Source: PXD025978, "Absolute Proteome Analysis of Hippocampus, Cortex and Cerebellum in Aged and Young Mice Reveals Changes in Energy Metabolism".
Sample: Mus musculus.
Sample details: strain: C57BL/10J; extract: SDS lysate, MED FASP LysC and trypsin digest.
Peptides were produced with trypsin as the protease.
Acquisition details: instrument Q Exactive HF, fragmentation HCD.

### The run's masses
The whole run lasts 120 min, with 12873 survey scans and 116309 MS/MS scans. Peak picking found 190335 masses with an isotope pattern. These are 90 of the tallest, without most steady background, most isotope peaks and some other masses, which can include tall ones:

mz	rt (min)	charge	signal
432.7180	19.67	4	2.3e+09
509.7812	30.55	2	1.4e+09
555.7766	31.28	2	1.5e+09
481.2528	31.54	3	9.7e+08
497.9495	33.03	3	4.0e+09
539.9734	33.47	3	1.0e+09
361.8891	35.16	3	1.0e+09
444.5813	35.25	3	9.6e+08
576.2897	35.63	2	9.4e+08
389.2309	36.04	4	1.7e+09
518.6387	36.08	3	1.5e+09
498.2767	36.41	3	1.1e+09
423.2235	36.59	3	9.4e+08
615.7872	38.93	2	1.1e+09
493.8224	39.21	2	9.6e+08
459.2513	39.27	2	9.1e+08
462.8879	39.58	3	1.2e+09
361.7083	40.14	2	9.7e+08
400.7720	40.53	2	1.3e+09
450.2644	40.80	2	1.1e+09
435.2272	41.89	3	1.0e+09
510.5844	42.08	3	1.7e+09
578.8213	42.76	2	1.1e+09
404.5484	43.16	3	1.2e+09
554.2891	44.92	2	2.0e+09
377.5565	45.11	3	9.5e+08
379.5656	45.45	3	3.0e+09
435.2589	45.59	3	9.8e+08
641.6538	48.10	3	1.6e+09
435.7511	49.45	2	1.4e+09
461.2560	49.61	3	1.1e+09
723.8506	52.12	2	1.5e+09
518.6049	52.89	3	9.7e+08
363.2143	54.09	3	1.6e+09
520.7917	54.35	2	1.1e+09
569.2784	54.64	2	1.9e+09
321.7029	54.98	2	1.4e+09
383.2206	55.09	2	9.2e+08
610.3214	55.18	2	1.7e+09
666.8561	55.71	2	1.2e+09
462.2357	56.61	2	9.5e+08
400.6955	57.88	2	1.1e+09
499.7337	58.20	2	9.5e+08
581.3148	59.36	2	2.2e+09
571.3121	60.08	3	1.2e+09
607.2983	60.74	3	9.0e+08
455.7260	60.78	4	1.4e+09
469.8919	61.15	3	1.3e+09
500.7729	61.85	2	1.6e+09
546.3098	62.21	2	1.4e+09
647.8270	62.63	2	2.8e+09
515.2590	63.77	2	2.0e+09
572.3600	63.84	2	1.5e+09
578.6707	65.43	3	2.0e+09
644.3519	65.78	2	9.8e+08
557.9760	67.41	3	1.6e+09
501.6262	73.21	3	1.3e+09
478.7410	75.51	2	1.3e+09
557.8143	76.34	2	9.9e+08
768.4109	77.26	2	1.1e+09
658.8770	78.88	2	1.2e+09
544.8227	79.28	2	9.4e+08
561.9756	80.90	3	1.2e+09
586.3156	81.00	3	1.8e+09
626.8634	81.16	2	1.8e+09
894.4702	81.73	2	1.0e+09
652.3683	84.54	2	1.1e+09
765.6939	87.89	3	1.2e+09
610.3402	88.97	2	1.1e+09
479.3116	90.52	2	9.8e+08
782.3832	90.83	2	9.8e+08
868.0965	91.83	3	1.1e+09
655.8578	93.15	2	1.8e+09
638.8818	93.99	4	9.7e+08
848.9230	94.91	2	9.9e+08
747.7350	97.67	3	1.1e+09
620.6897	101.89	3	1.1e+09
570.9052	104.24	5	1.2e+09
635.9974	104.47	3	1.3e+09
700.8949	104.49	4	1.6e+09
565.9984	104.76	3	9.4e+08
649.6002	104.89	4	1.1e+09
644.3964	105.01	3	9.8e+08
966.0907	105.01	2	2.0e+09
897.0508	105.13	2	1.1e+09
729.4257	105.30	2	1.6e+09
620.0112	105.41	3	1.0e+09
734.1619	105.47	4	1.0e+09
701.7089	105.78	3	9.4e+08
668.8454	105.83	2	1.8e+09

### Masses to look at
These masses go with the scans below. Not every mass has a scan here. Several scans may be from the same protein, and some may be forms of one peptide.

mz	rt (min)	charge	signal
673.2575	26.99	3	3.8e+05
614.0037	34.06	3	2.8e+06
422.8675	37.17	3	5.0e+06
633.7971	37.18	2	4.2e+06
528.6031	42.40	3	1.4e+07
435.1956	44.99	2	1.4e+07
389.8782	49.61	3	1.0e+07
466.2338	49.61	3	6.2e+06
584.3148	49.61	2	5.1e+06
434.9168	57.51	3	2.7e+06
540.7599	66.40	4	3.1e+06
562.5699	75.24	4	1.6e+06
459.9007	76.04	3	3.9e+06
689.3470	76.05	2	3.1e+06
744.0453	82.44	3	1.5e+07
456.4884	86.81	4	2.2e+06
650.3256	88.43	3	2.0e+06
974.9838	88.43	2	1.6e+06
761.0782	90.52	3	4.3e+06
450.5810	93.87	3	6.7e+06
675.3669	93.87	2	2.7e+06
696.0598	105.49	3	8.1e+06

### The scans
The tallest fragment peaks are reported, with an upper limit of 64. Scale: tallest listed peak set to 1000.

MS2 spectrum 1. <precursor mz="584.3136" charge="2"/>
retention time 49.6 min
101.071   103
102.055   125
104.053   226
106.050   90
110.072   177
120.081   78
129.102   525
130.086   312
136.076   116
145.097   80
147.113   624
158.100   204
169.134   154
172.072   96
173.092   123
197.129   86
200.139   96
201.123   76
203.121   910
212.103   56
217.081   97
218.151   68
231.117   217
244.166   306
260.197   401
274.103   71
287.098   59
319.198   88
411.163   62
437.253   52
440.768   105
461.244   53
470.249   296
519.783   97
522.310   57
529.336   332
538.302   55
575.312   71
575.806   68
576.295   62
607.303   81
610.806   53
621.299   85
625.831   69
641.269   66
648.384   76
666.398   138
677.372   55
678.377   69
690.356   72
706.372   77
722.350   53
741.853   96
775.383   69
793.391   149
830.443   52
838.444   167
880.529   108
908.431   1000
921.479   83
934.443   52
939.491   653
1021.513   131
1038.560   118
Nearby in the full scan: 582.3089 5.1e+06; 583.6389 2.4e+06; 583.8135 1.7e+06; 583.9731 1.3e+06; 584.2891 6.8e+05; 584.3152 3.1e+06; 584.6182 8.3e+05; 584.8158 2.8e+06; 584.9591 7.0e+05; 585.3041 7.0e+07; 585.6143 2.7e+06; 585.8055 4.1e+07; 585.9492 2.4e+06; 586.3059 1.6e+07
Interpretation: VRTCFVSDLK (secure, 99%)
Labelled peaks:
ion	m/z
imm F	120.081
y1-18	129.102
y1-17	130.086
y1	147.113
y2	260.197
p-18(2+)	575.312
p-17(2+)	575.806
b5	607.303
a6	678.377
b6	706.372
b8	908.431
b9	1021.513

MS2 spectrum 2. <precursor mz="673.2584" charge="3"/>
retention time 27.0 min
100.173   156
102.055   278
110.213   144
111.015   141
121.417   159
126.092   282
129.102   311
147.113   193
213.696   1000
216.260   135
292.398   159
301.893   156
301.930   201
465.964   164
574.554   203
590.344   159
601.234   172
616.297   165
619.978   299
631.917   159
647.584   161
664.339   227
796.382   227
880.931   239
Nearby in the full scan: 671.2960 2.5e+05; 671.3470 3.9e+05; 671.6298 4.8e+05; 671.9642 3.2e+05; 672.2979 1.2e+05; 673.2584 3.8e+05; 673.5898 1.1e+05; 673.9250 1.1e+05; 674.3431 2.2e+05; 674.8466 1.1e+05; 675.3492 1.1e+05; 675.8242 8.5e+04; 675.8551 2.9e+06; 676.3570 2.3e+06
Interpretation: no peptide assigned

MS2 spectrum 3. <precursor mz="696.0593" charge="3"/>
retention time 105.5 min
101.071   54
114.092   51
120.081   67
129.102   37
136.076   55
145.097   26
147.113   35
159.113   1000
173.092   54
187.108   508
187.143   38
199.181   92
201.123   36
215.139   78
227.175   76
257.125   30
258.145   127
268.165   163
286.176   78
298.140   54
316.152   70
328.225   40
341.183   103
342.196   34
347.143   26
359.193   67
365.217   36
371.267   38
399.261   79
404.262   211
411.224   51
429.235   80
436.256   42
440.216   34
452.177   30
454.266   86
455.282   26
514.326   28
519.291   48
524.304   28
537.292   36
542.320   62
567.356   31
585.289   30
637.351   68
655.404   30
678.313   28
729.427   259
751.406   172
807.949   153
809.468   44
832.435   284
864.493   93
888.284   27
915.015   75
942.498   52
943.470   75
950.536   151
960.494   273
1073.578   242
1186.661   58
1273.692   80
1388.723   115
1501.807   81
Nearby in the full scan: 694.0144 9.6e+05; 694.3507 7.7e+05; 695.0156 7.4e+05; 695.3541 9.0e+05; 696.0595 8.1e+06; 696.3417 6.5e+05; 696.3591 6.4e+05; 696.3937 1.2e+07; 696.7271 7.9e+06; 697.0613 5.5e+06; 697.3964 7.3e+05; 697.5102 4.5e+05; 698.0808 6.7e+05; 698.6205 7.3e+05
Interpretation: SVATLILDSLLQCPIDTRK (secure, 99%)
Labelled peaks:
ion	m/z
imm Q	101.071
y1-18	129.102
internal AT-28	145.097
y1	147.113
a2	159.113
internal AT	173.092
b2	187.108
internal TL-28	187.143
internal LI-28	199.181
internal SL	201.123
internal TL	215.139
internal LI	227.175
b3	258.145
internal ATL-18	268.165
internal ATL	286.176
internal LDS-18	298.140
internal LDS	316.152
internal TLI	328.225
b4-18	341.183
b4	359.193
y6(2+)	365.217
internal ATLI	399.261
y3	404.262
internal ILDS	429.235
b5-18	454.266
y4	519.291
y9(2+)	537.292
b6-18	567.356
y11(2+)	637.351
y6	729.427
y13(2+)	751.406
y14(2+)	807.949
y7	832.435
y15(2+)	864.493
y16(2+)	915.015
y8-17	943.470
y17(2+)	950.536
y8	960.494
y9	1073.578
y10	1186.661
y11	1273.692
y12	1388.723
y13	1501.807

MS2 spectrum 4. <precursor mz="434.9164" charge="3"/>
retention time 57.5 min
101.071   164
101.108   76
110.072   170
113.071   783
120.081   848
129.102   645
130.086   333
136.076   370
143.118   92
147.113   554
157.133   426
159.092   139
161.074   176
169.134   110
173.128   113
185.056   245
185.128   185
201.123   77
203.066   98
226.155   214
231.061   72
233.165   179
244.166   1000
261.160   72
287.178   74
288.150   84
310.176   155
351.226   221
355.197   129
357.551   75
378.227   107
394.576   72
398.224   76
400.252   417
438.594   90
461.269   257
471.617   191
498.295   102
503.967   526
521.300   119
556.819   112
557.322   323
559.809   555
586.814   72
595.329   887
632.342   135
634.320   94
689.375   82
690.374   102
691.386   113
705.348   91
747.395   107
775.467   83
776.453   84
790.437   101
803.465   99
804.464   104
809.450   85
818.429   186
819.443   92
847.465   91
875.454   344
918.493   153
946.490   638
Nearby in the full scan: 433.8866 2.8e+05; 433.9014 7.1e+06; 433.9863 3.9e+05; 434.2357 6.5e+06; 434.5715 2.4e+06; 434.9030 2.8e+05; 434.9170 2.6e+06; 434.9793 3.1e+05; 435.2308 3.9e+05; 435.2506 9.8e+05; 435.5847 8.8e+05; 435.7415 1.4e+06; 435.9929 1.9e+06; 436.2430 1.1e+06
Interpretation: IAWRYQLQPK (secure, 99%)
Labelled peaks:
ion	m/z
imm Q	101.071
imm K	101.108
y1-18	129.102
y1-17	130.086
imm Y	136.076
y1	147.113
a2	157.133
imm W	159.092
b2	185.128
y2-18	226.155
y2	244.166
y3-17	355.197
y8(2+)	559.809
y9-17(2+)	586.814
y9(2+)	595.329
b5	690.374
a6	790.437
b6	818.429

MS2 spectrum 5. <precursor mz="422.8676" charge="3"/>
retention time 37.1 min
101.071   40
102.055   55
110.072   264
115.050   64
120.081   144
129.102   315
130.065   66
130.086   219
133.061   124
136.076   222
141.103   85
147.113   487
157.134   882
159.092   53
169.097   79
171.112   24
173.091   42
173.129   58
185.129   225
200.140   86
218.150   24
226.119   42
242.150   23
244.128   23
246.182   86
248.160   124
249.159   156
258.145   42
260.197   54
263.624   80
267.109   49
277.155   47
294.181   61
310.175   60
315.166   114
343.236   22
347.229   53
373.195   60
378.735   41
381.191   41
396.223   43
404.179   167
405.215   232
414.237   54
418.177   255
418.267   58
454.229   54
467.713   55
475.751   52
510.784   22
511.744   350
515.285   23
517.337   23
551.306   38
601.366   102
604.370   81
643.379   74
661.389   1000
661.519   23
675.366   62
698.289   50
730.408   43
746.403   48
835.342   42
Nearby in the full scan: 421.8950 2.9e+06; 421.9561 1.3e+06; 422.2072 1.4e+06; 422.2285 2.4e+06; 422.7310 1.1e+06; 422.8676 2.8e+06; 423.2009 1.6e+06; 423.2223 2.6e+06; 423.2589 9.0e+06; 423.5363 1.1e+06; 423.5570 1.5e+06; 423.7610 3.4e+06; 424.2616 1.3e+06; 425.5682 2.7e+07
Interpretation: HETWSGHVISN (probable, 90%)
Labelled peaks:
ion	m/z
imm E	102.055
imm H	110.072
y1-18	115.050
y1	133.061
imm W	159.092
b2	267.109
y3-18	315.166
y4-18	414.237
b7(2+)	418.177
b8(2+)	467.713
b6	698.289
b7	835.342

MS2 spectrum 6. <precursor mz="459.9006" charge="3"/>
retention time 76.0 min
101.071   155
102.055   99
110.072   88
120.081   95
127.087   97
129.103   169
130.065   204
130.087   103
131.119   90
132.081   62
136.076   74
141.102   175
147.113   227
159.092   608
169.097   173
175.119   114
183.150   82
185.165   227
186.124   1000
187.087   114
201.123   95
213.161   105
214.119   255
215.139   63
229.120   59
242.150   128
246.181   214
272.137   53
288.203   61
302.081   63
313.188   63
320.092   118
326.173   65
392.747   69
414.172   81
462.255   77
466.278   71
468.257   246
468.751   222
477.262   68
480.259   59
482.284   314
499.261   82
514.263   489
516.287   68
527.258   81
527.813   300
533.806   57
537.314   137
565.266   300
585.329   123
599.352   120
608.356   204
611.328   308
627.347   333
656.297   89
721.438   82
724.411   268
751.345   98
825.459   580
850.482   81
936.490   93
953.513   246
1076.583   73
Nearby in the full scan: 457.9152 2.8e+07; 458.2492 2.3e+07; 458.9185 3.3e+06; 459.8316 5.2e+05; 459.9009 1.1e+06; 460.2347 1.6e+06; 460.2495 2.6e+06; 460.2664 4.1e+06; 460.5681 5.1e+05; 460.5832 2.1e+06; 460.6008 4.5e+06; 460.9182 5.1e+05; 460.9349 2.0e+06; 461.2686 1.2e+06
Interpretation: DRLELWCTDVK (secure, 99%)
Labelled peaks:
ion	m/z
imm E	102.055
y1-18	129.103
y1-17	130.087
y1	147.113
imm W	159.092
y2	246.181
b2	272.137
internal CTD-18	302.081
internal CTD	320.092
y4	462.255
b4	514.263
y5	565.266
a5	599.352
b5	627.347
y6	751.345
Probable second peptide in the scan: NVVLQTLEGHLR [z=3] - y1 175.119, b2 214.119, y2 288.203, b3 313.188, y4 482.284, y5 611.328, y6 724.411, y7 825.459, y8 953.513

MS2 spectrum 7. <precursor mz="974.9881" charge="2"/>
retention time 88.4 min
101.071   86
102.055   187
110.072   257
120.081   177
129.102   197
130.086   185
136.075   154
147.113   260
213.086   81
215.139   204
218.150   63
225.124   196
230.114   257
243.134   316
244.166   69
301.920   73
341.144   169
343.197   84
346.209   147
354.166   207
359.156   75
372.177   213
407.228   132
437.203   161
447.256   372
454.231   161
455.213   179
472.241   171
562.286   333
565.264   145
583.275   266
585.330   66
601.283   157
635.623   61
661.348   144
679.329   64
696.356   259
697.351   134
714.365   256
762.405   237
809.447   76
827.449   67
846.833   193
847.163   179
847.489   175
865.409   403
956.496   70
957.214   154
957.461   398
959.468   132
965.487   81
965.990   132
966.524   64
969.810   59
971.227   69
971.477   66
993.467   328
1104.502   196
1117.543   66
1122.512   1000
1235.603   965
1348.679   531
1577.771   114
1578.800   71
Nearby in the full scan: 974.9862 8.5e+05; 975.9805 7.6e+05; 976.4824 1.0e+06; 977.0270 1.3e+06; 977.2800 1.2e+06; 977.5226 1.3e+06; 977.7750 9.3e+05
Interpretation: ELETQLLEQCTVDTGAAK (probable, 90%)
Labelled peaks:
ion	m/z
imm Q	101.071
a1	102.055
y1-18	129.102
y1-17	130.086
y1	147.113
a2	215.139
y2	218.150
b2-18	225.124
internal TQ	230.114
b2	243.134
internal ETQ-18	341.144
internal TQL	343.197
y4	346.209
b3-18	354.166
internal ETQ	359.156
b3	372.177
y5	447.256
b4-18	455.213
internal LETQ	472.241
y6	562.286
b5-18	583.275
b5	601.283
y7	661.348
b6-18	696.356
b6	714.365
y8	762.405
b7-18	809.447
b7	827.449
y9	865.409
b8	956.496
y10	993.467
y11-18	1104.502
y11	1122.512
y12	1235.603
y13	1348.679
y15	1577.771

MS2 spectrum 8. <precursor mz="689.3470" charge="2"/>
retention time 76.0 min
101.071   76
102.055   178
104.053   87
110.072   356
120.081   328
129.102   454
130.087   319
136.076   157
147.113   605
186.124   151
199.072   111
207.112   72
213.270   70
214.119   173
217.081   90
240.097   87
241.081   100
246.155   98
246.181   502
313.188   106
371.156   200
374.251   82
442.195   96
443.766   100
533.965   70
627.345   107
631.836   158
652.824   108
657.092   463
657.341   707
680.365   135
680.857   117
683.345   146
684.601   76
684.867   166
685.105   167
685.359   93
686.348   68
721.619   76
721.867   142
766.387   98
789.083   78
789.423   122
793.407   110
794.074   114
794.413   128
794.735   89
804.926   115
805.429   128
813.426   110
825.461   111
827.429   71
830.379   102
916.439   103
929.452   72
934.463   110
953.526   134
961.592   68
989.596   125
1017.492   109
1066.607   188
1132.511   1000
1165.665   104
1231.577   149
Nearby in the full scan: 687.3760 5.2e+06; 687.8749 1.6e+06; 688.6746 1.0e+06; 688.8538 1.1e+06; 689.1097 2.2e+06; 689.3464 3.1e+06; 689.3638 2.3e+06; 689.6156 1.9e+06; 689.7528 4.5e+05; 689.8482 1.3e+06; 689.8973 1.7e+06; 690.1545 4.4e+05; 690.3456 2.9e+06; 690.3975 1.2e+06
The same neutral mass as scan 6, at another charge and at about the same time. The peaks in common include scan 6's b5, y1 and y2.
Interpretation: DRLELWCTDVK (secure, 98%)
Labelled peaks:
ion	m/z
imm E	102.055
y1-18	129.102
y1-17	130.087
y1	147.113
y2	246.181
b5	627.345
y10(2+)	631.836
b6	813.426
b7	916.439
b8	1017.492
b9	1132.511
b10	1231.577
Probable second peptide in the scan: NVVLQTLEGHLR [z=2] - b2 214.119, b3 313.188, y7 825.461, y9 1066.607, y10 1165.665

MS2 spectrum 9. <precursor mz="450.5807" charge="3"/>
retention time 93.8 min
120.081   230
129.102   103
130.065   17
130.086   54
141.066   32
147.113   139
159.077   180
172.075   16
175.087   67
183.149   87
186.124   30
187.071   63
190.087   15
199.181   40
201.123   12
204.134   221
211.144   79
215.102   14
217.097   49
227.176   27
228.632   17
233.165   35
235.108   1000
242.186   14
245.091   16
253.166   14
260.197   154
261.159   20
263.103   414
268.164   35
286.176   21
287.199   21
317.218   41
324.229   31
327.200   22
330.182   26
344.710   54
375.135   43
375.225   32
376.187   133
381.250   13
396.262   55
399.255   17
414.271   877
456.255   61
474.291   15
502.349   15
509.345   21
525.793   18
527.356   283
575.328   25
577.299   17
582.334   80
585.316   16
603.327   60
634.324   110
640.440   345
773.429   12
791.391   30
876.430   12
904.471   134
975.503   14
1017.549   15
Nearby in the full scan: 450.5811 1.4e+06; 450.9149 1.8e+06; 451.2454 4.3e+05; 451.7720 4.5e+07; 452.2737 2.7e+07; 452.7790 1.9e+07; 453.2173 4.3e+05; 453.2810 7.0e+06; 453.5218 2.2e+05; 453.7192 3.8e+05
Interpretation: DALRFLGCVDIK (secure, 99%)
Labelled peaks:
ion	m/z
imm F	120.081
y1-18	129.102
y1-17	130.086
y1	147.113
a2	159.077
b2	187.071
b4(2+)	228.632
y2-18	242.186
y2	260.197
internal GCVD	375.135
y3	375.225
b4	456.255
y4	474.291
y9(2+)	525.793
a5	575.328
y5	577.299
y10(2+)	582.334
b5-18	585.316
b5	603.327
y6	634.324
b7	773.429
b8	876.430
b9	975.503

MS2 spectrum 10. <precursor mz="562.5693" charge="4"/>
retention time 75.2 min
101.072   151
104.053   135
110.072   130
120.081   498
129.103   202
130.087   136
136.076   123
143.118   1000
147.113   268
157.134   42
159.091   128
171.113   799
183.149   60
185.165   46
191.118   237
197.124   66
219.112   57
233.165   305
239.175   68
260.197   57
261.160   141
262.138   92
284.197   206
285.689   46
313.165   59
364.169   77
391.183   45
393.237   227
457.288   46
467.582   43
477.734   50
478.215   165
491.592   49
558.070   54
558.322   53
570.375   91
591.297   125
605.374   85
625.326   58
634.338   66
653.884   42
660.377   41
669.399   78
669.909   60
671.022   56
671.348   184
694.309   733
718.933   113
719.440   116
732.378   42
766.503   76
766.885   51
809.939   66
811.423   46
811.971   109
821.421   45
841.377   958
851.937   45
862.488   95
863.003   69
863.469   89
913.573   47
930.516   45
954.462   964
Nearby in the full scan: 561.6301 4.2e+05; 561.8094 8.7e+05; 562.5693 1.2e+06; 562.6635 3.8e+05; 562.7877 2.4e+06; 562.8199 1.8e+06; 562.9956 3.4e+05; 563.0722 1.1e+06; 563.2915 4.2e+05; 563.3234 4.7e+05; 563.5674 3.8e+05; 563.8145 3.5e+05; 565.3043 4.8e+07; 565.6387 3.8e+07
Interpretation: RVHMTWVQPRVLDLQQIK (secure, 99%)
Labelled peaks:
ion	m/z
imm Q	101.072
imm M	104.053
imm H	110.072
b2-17(2+)	120.081
y1-18	129.103
y1-17	130.087
y1	147.113
imm W	159.091
b3(2+)	197.124
y2	260.197
b5(2+)	313.165
b3	393.237
p-18(4+)	558.070
p-17(4+)	558.322
y10(2+)	605.374
b5	625.326
y11(2+)	669.399
y12(2+)	718.933
y12(2+)+i	719.440
b13(2+)	809.939
y13(2+)	811.971
y14(2+)	862.488
b15(2+)	930.516
Probable second peptide in the scan: AVLFCLSEDK [z=2] - b2 171.113, y2 262.138, b3 284.197, y3 391.183, y4 478.215, y5 591.297, y6 694.309, y7 841.377, y8 954.462

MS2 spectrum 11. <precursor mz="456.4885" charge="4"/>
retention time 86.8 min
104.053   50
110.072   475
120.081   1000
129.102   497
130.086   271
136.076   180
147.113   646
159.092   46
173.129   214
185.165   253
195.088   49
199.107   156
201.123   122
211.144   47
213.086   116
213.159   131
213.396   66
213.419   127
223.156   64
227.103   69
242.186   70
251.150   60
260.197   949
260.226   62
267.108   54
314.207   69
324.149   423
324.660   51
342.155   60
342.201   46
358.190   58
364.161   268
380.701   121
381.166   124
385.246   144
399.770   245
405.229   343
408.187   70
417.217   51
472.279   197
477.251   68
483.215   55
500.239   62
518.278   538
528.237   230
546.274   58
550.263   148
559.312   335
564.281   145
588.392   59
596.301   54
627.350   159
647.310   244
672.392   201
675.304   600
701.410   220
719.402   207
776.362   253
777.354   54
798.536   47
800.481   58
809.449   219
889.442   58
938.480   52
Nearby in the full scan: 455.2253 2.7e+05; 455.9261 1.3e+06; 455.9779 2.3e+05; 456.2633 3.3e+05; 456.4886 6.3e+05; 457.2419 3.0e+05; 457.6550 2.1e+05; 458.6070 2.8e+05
Interpretation: WHGFFLPEHISPDLK (secure, 99%)
Labelled peaks:
ion	m/z
imm H	110.072
imm F	120.081
y1-18	129.102
y1-17	130.086
y1	147.113
imm W	159.092
internal IS-28	173.129
internal HG	195.088
internal PE-28	199.107
internal IS	201.123
internal LP	211.144
internal PD	213.086
internal HI-28	223.156
internal PE	227.103
y2-18	242.186
internal HI	251.150
y2	260.197
internal EH	267.108
b2	324.149
internal HGF	342.155
internal PEH	364.161
b3	381.166
y7(2+)	405.229
y4	472.279
a4	500.239
y9(2+)	518.278
b4	528.237
y5	559.312
internal PEHIS	564.281
a5	647.310
y6	672.392
b5	675.304
y7	809.449

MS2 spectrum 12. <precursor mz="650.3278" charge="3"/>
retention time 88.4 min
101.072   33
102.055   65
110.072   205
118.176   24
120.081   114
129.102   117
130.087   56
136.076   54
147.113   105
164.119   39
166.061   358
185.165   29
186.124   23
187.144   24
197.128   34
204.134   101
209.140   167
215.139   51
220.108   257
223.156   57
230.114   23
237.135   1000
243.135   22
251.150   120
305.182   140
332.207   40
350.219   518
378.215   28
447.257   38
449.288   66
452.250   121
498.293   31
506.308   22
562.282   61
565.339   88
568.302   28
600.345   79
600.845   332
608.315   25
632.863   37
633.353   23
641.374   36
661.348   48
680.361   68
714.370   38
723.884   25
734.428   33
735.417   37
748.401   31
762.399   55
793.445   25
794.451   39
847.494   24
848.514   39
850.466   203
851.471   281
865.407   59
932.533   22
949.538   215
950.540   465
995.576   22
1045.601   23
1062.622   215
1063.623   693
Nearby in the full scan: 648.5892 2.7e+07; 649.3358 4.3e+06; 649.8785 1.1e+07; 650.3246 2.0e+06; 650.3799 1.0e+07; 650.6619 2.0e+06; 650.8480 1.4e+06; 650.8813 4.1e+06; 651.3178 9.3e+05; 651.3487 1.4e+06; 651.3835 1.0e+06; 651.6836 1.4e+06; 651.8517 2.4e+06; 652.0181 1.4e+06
The same neutral mass as scan 7, in a different charge state and at about the same time. Recurring here: scan 7's b2, b6, y1, y5, y6, y7, y8 and y9.
Interpretation: ELETQLLEQCTVDTGAAK (probable, 90%)
Labelled peaks:
ion	m/z
imm Q	101.072
a1	102.055
y1-18	129.102
y1-17	130.087
y1	147.113
a2	215.139
b2	243.135
y5	447.257
y6	562.282
y7	661.348
b6	714.370
y8	762.399
y9	865.407
Probable second peptide in the scan: VHLVGIDIFTGK [z=2] - y2 204.134, b2 237.135, y3 305.182, b3 350.219, b4 449.288, y4 452.250, b5 506.308, y6 680.361, y7 793.445, y8 850.466, y9 949.538, y10 1062.622

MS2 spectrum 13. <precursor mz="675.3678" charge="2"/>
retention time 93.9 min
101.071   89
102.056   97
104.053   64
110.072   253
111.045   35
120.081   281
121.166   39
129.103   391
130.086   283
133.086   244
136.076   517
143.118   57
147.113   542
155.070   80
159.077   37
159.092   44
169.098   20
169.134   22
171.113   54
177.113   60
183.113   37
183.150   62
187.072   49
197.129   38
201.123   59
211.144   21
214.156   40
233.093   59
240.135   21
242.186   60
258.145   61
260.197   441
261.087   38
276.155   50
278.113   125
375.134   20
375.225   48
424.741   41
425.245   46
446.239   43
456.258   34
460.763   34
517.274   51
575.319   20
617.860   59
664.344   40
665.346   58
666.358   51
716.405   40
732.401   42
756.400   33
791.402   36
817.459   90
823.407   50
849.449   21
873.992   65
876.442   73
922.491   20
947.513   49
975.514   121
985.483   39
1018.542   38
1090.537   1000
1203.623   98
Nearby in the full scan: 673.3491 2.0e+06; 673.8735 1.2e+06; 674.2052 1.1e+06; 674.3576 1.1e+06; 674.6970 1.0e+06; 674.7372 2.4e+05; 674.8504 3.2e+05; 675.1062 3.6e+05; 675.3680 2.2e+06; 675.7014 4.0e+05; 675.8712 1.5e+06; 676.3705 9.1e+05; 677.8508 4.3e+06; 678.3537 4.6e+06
Same neutral mass as scan 9, at another charge and at about the same time. Shared peaks include that scan's b2, b4, b8, b9, y1, y2 and y3.
Interpretation: DALRFLGCVDIK (secure, 99%)
Labelled peaks:
ion	m/z
imm F	120.081
y1-18	129.103
y1-17	130.086
internal LG-28	143.118
y1	147.113
a2	159.077
internal LG	171.113
b2	187.072
y2-18	242.186
y2	260.197
internal GCVD	375.134
y3	375.225
b4	456.258
y11(2+)	617.860
p-18(2+)	666.358
b6	716.405
b7-17	756.400
b8	876.442
a9	947.513
b9	975.514
b10	1090.537
b11	1203.623

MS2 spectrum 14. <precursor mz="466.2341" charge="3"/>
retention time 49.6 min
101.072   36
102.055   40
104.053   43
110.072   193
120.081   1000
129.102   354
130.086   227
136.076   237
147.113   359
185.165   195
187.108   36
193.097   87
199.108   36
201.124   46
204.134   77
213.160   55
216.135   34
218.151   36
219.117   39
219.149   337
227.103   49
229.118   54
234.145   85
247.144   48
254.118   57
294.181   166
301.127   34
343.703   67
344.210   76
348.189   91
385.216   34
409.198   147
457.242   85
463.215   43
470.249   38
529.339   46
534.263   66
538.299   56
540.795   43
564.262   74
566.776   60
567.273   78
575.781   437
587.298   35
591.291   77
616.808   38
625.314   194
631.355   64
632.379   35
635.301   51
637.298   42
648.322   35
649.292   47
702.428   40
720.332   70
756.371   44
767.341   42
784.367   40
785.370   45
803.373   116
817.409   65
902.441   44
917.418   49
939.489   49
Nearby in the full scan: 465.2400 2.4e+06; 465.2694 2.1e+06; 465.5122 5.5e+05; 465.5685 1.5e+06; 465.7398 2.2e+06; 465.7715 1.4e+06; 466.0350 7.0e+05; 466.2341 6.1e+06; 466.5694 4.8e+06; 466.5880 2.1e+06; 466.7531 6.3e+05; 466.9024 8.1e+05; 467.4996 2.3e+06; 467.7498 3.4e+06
Interpretation: FVLRDMATDNSK (secure, 99%)
Labelled peaks:
ion	m/z
imm M	104.053
imm F	120.081
y1-18	129.102
y1-17	130.086
y1	147.113
internal VL-28	185.165
internal VL	213.160
y2-18	216.135
a2	219.149
y2	234.145
b2	247.144
y3	348.189
y4	463.215
y5	564.262
y10-18(2+)	566.776
y10-17(2+)	567.273
y10(2+)	575.781
y11(2+)	625.314
b5	631.355
y6	635.301

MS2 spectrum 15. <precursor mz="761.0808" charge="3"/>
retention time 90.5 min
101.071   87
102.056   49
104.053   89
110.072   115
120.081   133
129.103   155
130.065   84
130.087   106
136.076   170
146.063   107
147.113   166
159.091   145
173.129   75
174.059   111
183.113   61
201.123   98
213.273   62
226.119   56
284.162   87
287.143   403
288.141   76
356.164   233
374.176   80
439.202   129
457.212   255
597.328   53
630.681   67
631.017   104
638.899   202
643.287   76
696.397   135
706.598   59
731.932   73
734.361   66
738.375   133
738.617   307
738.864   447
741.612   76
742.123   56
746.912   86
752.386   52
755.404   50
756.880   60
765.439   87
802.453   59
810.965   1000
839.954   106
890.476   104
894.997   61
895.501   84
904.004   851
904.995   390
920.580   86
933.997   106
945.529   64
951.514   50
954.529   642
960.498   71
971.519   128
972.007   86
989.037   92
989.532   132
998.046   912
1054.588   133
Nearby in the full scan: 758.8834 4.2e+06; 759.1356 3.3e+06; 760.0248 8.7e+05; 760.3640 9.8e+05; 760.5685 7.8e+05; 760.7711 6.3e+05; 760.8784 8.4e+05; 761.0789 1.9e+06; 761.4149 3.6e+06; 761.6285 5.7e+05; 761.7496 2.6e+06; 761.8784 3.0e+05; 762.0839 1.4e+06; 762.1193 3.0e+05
Interpretation: [Acetyl]-MLSTWTGADISRPPARIPAAK (secure, 99%)
Labelled peaks:
ion	m/z
imm M	104.053
y1-18	129.103
y1-17	130.087
a1	146.063
y1	147.113
imm W	159.091
b1	174.059
y2-17	201.123
b2	287.143
b3-18	356.164
b3	374.176
b4-18	457.212
y12(2+)	638.899
b5-18	643.287
y14(2+)	731.932
p-17(3+)	755.404
y16-17(2+)	802.453
y16(2+)	810.965
y17-18(2+)	894.997
y17-18(2+)+i	895.501
y17(2+)	904.004
y18-18(2+)	945.529
y18(2+)	954.529
y19-18(2+)	989.037
y19-17(2+)	989.532
y19(2+)	998.046
y20(2+)	1054.588

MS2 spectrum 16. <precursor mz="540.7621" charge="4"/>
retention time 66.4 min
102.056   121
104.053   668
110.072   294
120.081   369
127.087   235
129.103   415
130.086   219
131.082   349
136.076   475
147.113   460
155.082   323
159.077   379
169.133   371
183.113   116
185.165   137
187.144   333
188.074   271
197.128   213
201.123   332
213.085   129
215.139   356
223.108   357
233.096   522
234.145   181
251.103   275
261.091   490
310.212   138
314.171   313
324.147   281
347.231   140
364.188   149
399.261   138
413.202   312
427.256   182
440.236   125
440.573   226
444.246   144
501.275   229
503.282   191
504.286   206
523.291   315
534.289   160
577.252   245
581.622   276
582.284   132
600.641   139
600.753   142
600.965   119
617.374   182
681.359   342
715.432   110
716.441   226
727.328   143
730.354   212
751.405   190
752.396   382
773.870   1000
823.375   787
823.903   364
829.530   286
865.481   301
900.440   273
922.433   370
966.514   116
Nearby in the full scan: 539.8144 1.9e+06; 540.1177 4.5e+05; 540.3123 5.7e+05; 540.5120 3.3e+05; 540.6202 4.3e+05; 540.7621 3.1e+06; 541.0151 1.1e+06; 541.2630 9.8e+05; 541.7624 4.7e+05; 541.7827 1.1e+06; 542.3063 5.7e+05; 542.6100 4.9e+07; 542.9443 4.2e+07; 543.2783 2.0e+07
Interpretation: MEVGPVSSSRFGHYYDLSK with an M+1 precursor (probable, 90%)
Labelled peaks:
ion	m/z
imm E	102.056
imm M	104.053
imm H	110.072
imm F	120.081
y1-18	129.103
y1-17	130.086
imm Y	136.076
y1	147.113
a2	233.096
y2	234.145
b2	261.091
y3	347.231
y4-18	444.246
y15(3+)	581.622
y12(2+)	730.354
y13(2+)	773.870
y16(2+)	900.440

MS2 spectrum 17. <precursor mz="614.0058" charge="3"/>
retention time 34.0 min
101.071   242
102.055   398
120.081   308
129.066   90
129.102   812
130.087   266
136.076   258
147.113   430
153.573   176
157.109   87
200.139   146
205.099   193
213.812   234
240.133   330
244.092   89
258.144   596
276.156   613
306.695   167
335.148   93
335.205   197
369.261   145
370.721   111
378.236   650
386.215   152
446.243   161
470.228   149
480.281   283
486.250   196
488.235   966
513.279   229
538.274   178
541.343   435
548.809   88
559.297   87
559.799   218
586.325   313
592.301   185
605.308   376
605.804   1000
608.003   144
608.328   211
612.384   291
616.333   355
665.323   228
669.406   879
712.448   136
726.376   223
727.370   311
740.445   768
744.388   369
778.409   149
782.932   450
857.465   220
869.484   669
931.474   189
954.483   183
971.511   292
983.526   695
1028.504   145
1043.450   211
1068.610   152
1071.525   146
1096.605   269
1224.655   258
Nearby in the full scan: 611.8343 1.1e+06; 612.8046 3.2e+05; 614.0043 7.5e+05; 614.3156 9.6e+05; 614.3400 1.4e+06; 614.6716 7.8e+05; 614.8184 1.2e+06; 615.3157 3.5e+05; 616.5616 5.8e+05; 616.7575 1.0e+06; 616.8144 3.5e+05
Interpretation: RIVTAAGAENIQKPDEK (secure, 99%)
Labelled peaks:
ion	m/z
imm Q	101.071
imm E	102.055
internal AG	129.066
y1-18	129.102
y1-17	130.087
y1	147.113
internal EN	244.092
y2-18	258.144
y2	276.156
b6(2+)	306.695
b7(2+)	335.205
b3	369.261
b8(2+)	370.721
y4-18	470.228
y4	488.235
b5	541.343
b11(2+)	548.809
y11-18(2+)	605.804
p-18(3+)	608.003
p-17(3+)	608.328
b6	612.384
y5	616.333
b7	669.406
a8	712.448
y6-18	726.376
y6-17	727.370
b8	740.445
y6	744.388
b15(2+)	782.932
y7	857.465
b9	869.484
y8-17	954.483
y8	971.511
b10	983.526
a11	1068.610
b11	1096.605
b12	1224.655

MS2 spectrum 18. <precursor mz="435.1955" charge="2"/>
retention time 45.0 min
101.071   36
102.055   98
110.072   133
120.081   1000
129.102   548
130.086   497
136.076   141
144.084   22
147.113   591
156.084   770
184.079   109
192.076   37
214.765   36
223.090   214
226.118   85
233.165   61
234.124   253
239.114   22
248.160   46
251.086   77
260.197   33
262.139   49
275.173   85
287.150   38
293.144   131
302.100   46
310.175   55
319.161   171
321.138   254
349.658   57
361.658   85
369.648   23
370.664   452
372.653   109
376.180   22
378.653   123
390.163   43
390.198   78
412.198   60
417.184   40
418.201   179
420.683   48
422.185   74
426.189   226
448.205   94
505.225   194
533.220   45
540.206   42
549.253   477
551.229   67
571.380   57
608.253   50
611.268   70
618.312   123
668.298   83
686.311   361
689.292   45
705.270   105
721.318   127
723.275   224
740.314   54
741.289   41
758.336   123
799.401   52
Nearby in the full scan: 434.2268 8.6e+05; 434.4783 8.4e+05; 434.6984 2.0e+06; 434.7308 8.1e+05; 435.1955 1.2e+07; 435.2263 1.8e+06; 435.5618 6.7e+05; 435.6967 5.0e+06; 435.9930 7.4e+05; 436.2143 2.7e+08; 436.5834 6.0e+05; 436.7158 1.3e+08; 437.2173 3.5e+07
Interpretation: KDFCNDK (probable, 90%)
Labelled peaks:
ion	m/z
imm F	120.081
y1-18	129.102
y1-17	130.086
y1	147.113
b2-18	226.118
y2	262.139
y3	376.180
p-18(2+)	426.189
b5	608.253
b6-18	705.270
b6	723.275
y6	741.289

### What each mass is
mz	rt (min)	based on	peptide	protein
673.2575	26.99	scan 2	not assigned	-
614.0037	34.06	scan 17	RIVTAAGAENIQKPDEK	Pds5a
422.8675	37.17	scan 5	HETWSGHVISN	Carhsp1
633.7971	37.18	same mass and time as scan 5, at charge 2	HETWSGHVISN	Carhsp1
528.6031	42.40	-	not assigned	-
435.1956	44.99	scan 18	KDFCNDK	Pds5a
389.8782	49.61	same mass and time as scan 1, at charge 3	VRTCFVSDLK	Actr10
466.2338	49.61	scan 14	FVLRDMATDNSK	Slc6a1
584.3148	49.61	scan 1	VRTCFVSDLK	Actr10
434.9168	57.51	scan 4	IAWRYQLQPK	Elp4
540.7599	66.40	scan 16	MEVGPVSSSRFGHYYDLSK with an M+1 precursor	Elp4
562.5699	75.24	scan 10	RVHMTWVQPRVLDLQQIK	Psmd13
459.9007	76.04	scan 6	DRLELWCTDVK	Psmd13
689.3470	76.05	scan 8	DRLELWCTDVK	Psmd13
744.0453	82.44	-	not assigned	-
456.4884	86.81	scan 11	WHGFFLPEHISPDLK	Elp4
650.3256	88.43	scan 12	ELETQLLEQCTVDTGAAK	Actr10
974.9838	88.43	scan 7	ELETQLLEQCTVDTGAAK	Actr10
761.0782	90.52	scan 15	[Acetyl]-MLSTWTGADISRPPARIPAAK	Slc6a1
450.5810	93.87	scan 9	DALRFLGCVDIK	Psmd13
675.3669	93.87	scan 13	DALRFLGCVDIK	Psmd13
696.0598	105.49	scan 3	SVATLILDSLLQCPIDTRK	Actr10

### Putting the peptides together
- Scans 1, 3, 7 and 12: 3 peptides of Actin-related protein 10 (Actr10, Q9QZB7). These scans cover residues 174-191, 212-221 and 279-297 of its 417 residues.
- Scans 4, 11 and 16: 3 peptides of Elongator complex protein 4 (Elp4, Q9ER73). These scans cover residues 158-186 and 198-212 of its 422 residues.
- Scans 6, 8, 9, 10 and 13: 3 peptides of 26S proteasome non-ATPase regulatory subunit 13 (Psmd13, Q9WVJ2). These scans cover residues 175-186, 330-347 and 351-361 of its 376 residues.
- Scans 14 and 15: 2 peptides of Transporter (Slc6a1, A0A991EPK0). These scans cover residues 1-33 of its 625 residues.
- Scans 17 and 18: 2 peptides of Sister chromatid cohesion protein PDS5 homolog A (Pds5a, Q6A026). These scans cover residues 1112-1118 and 1238-1254 of its 1332 residues.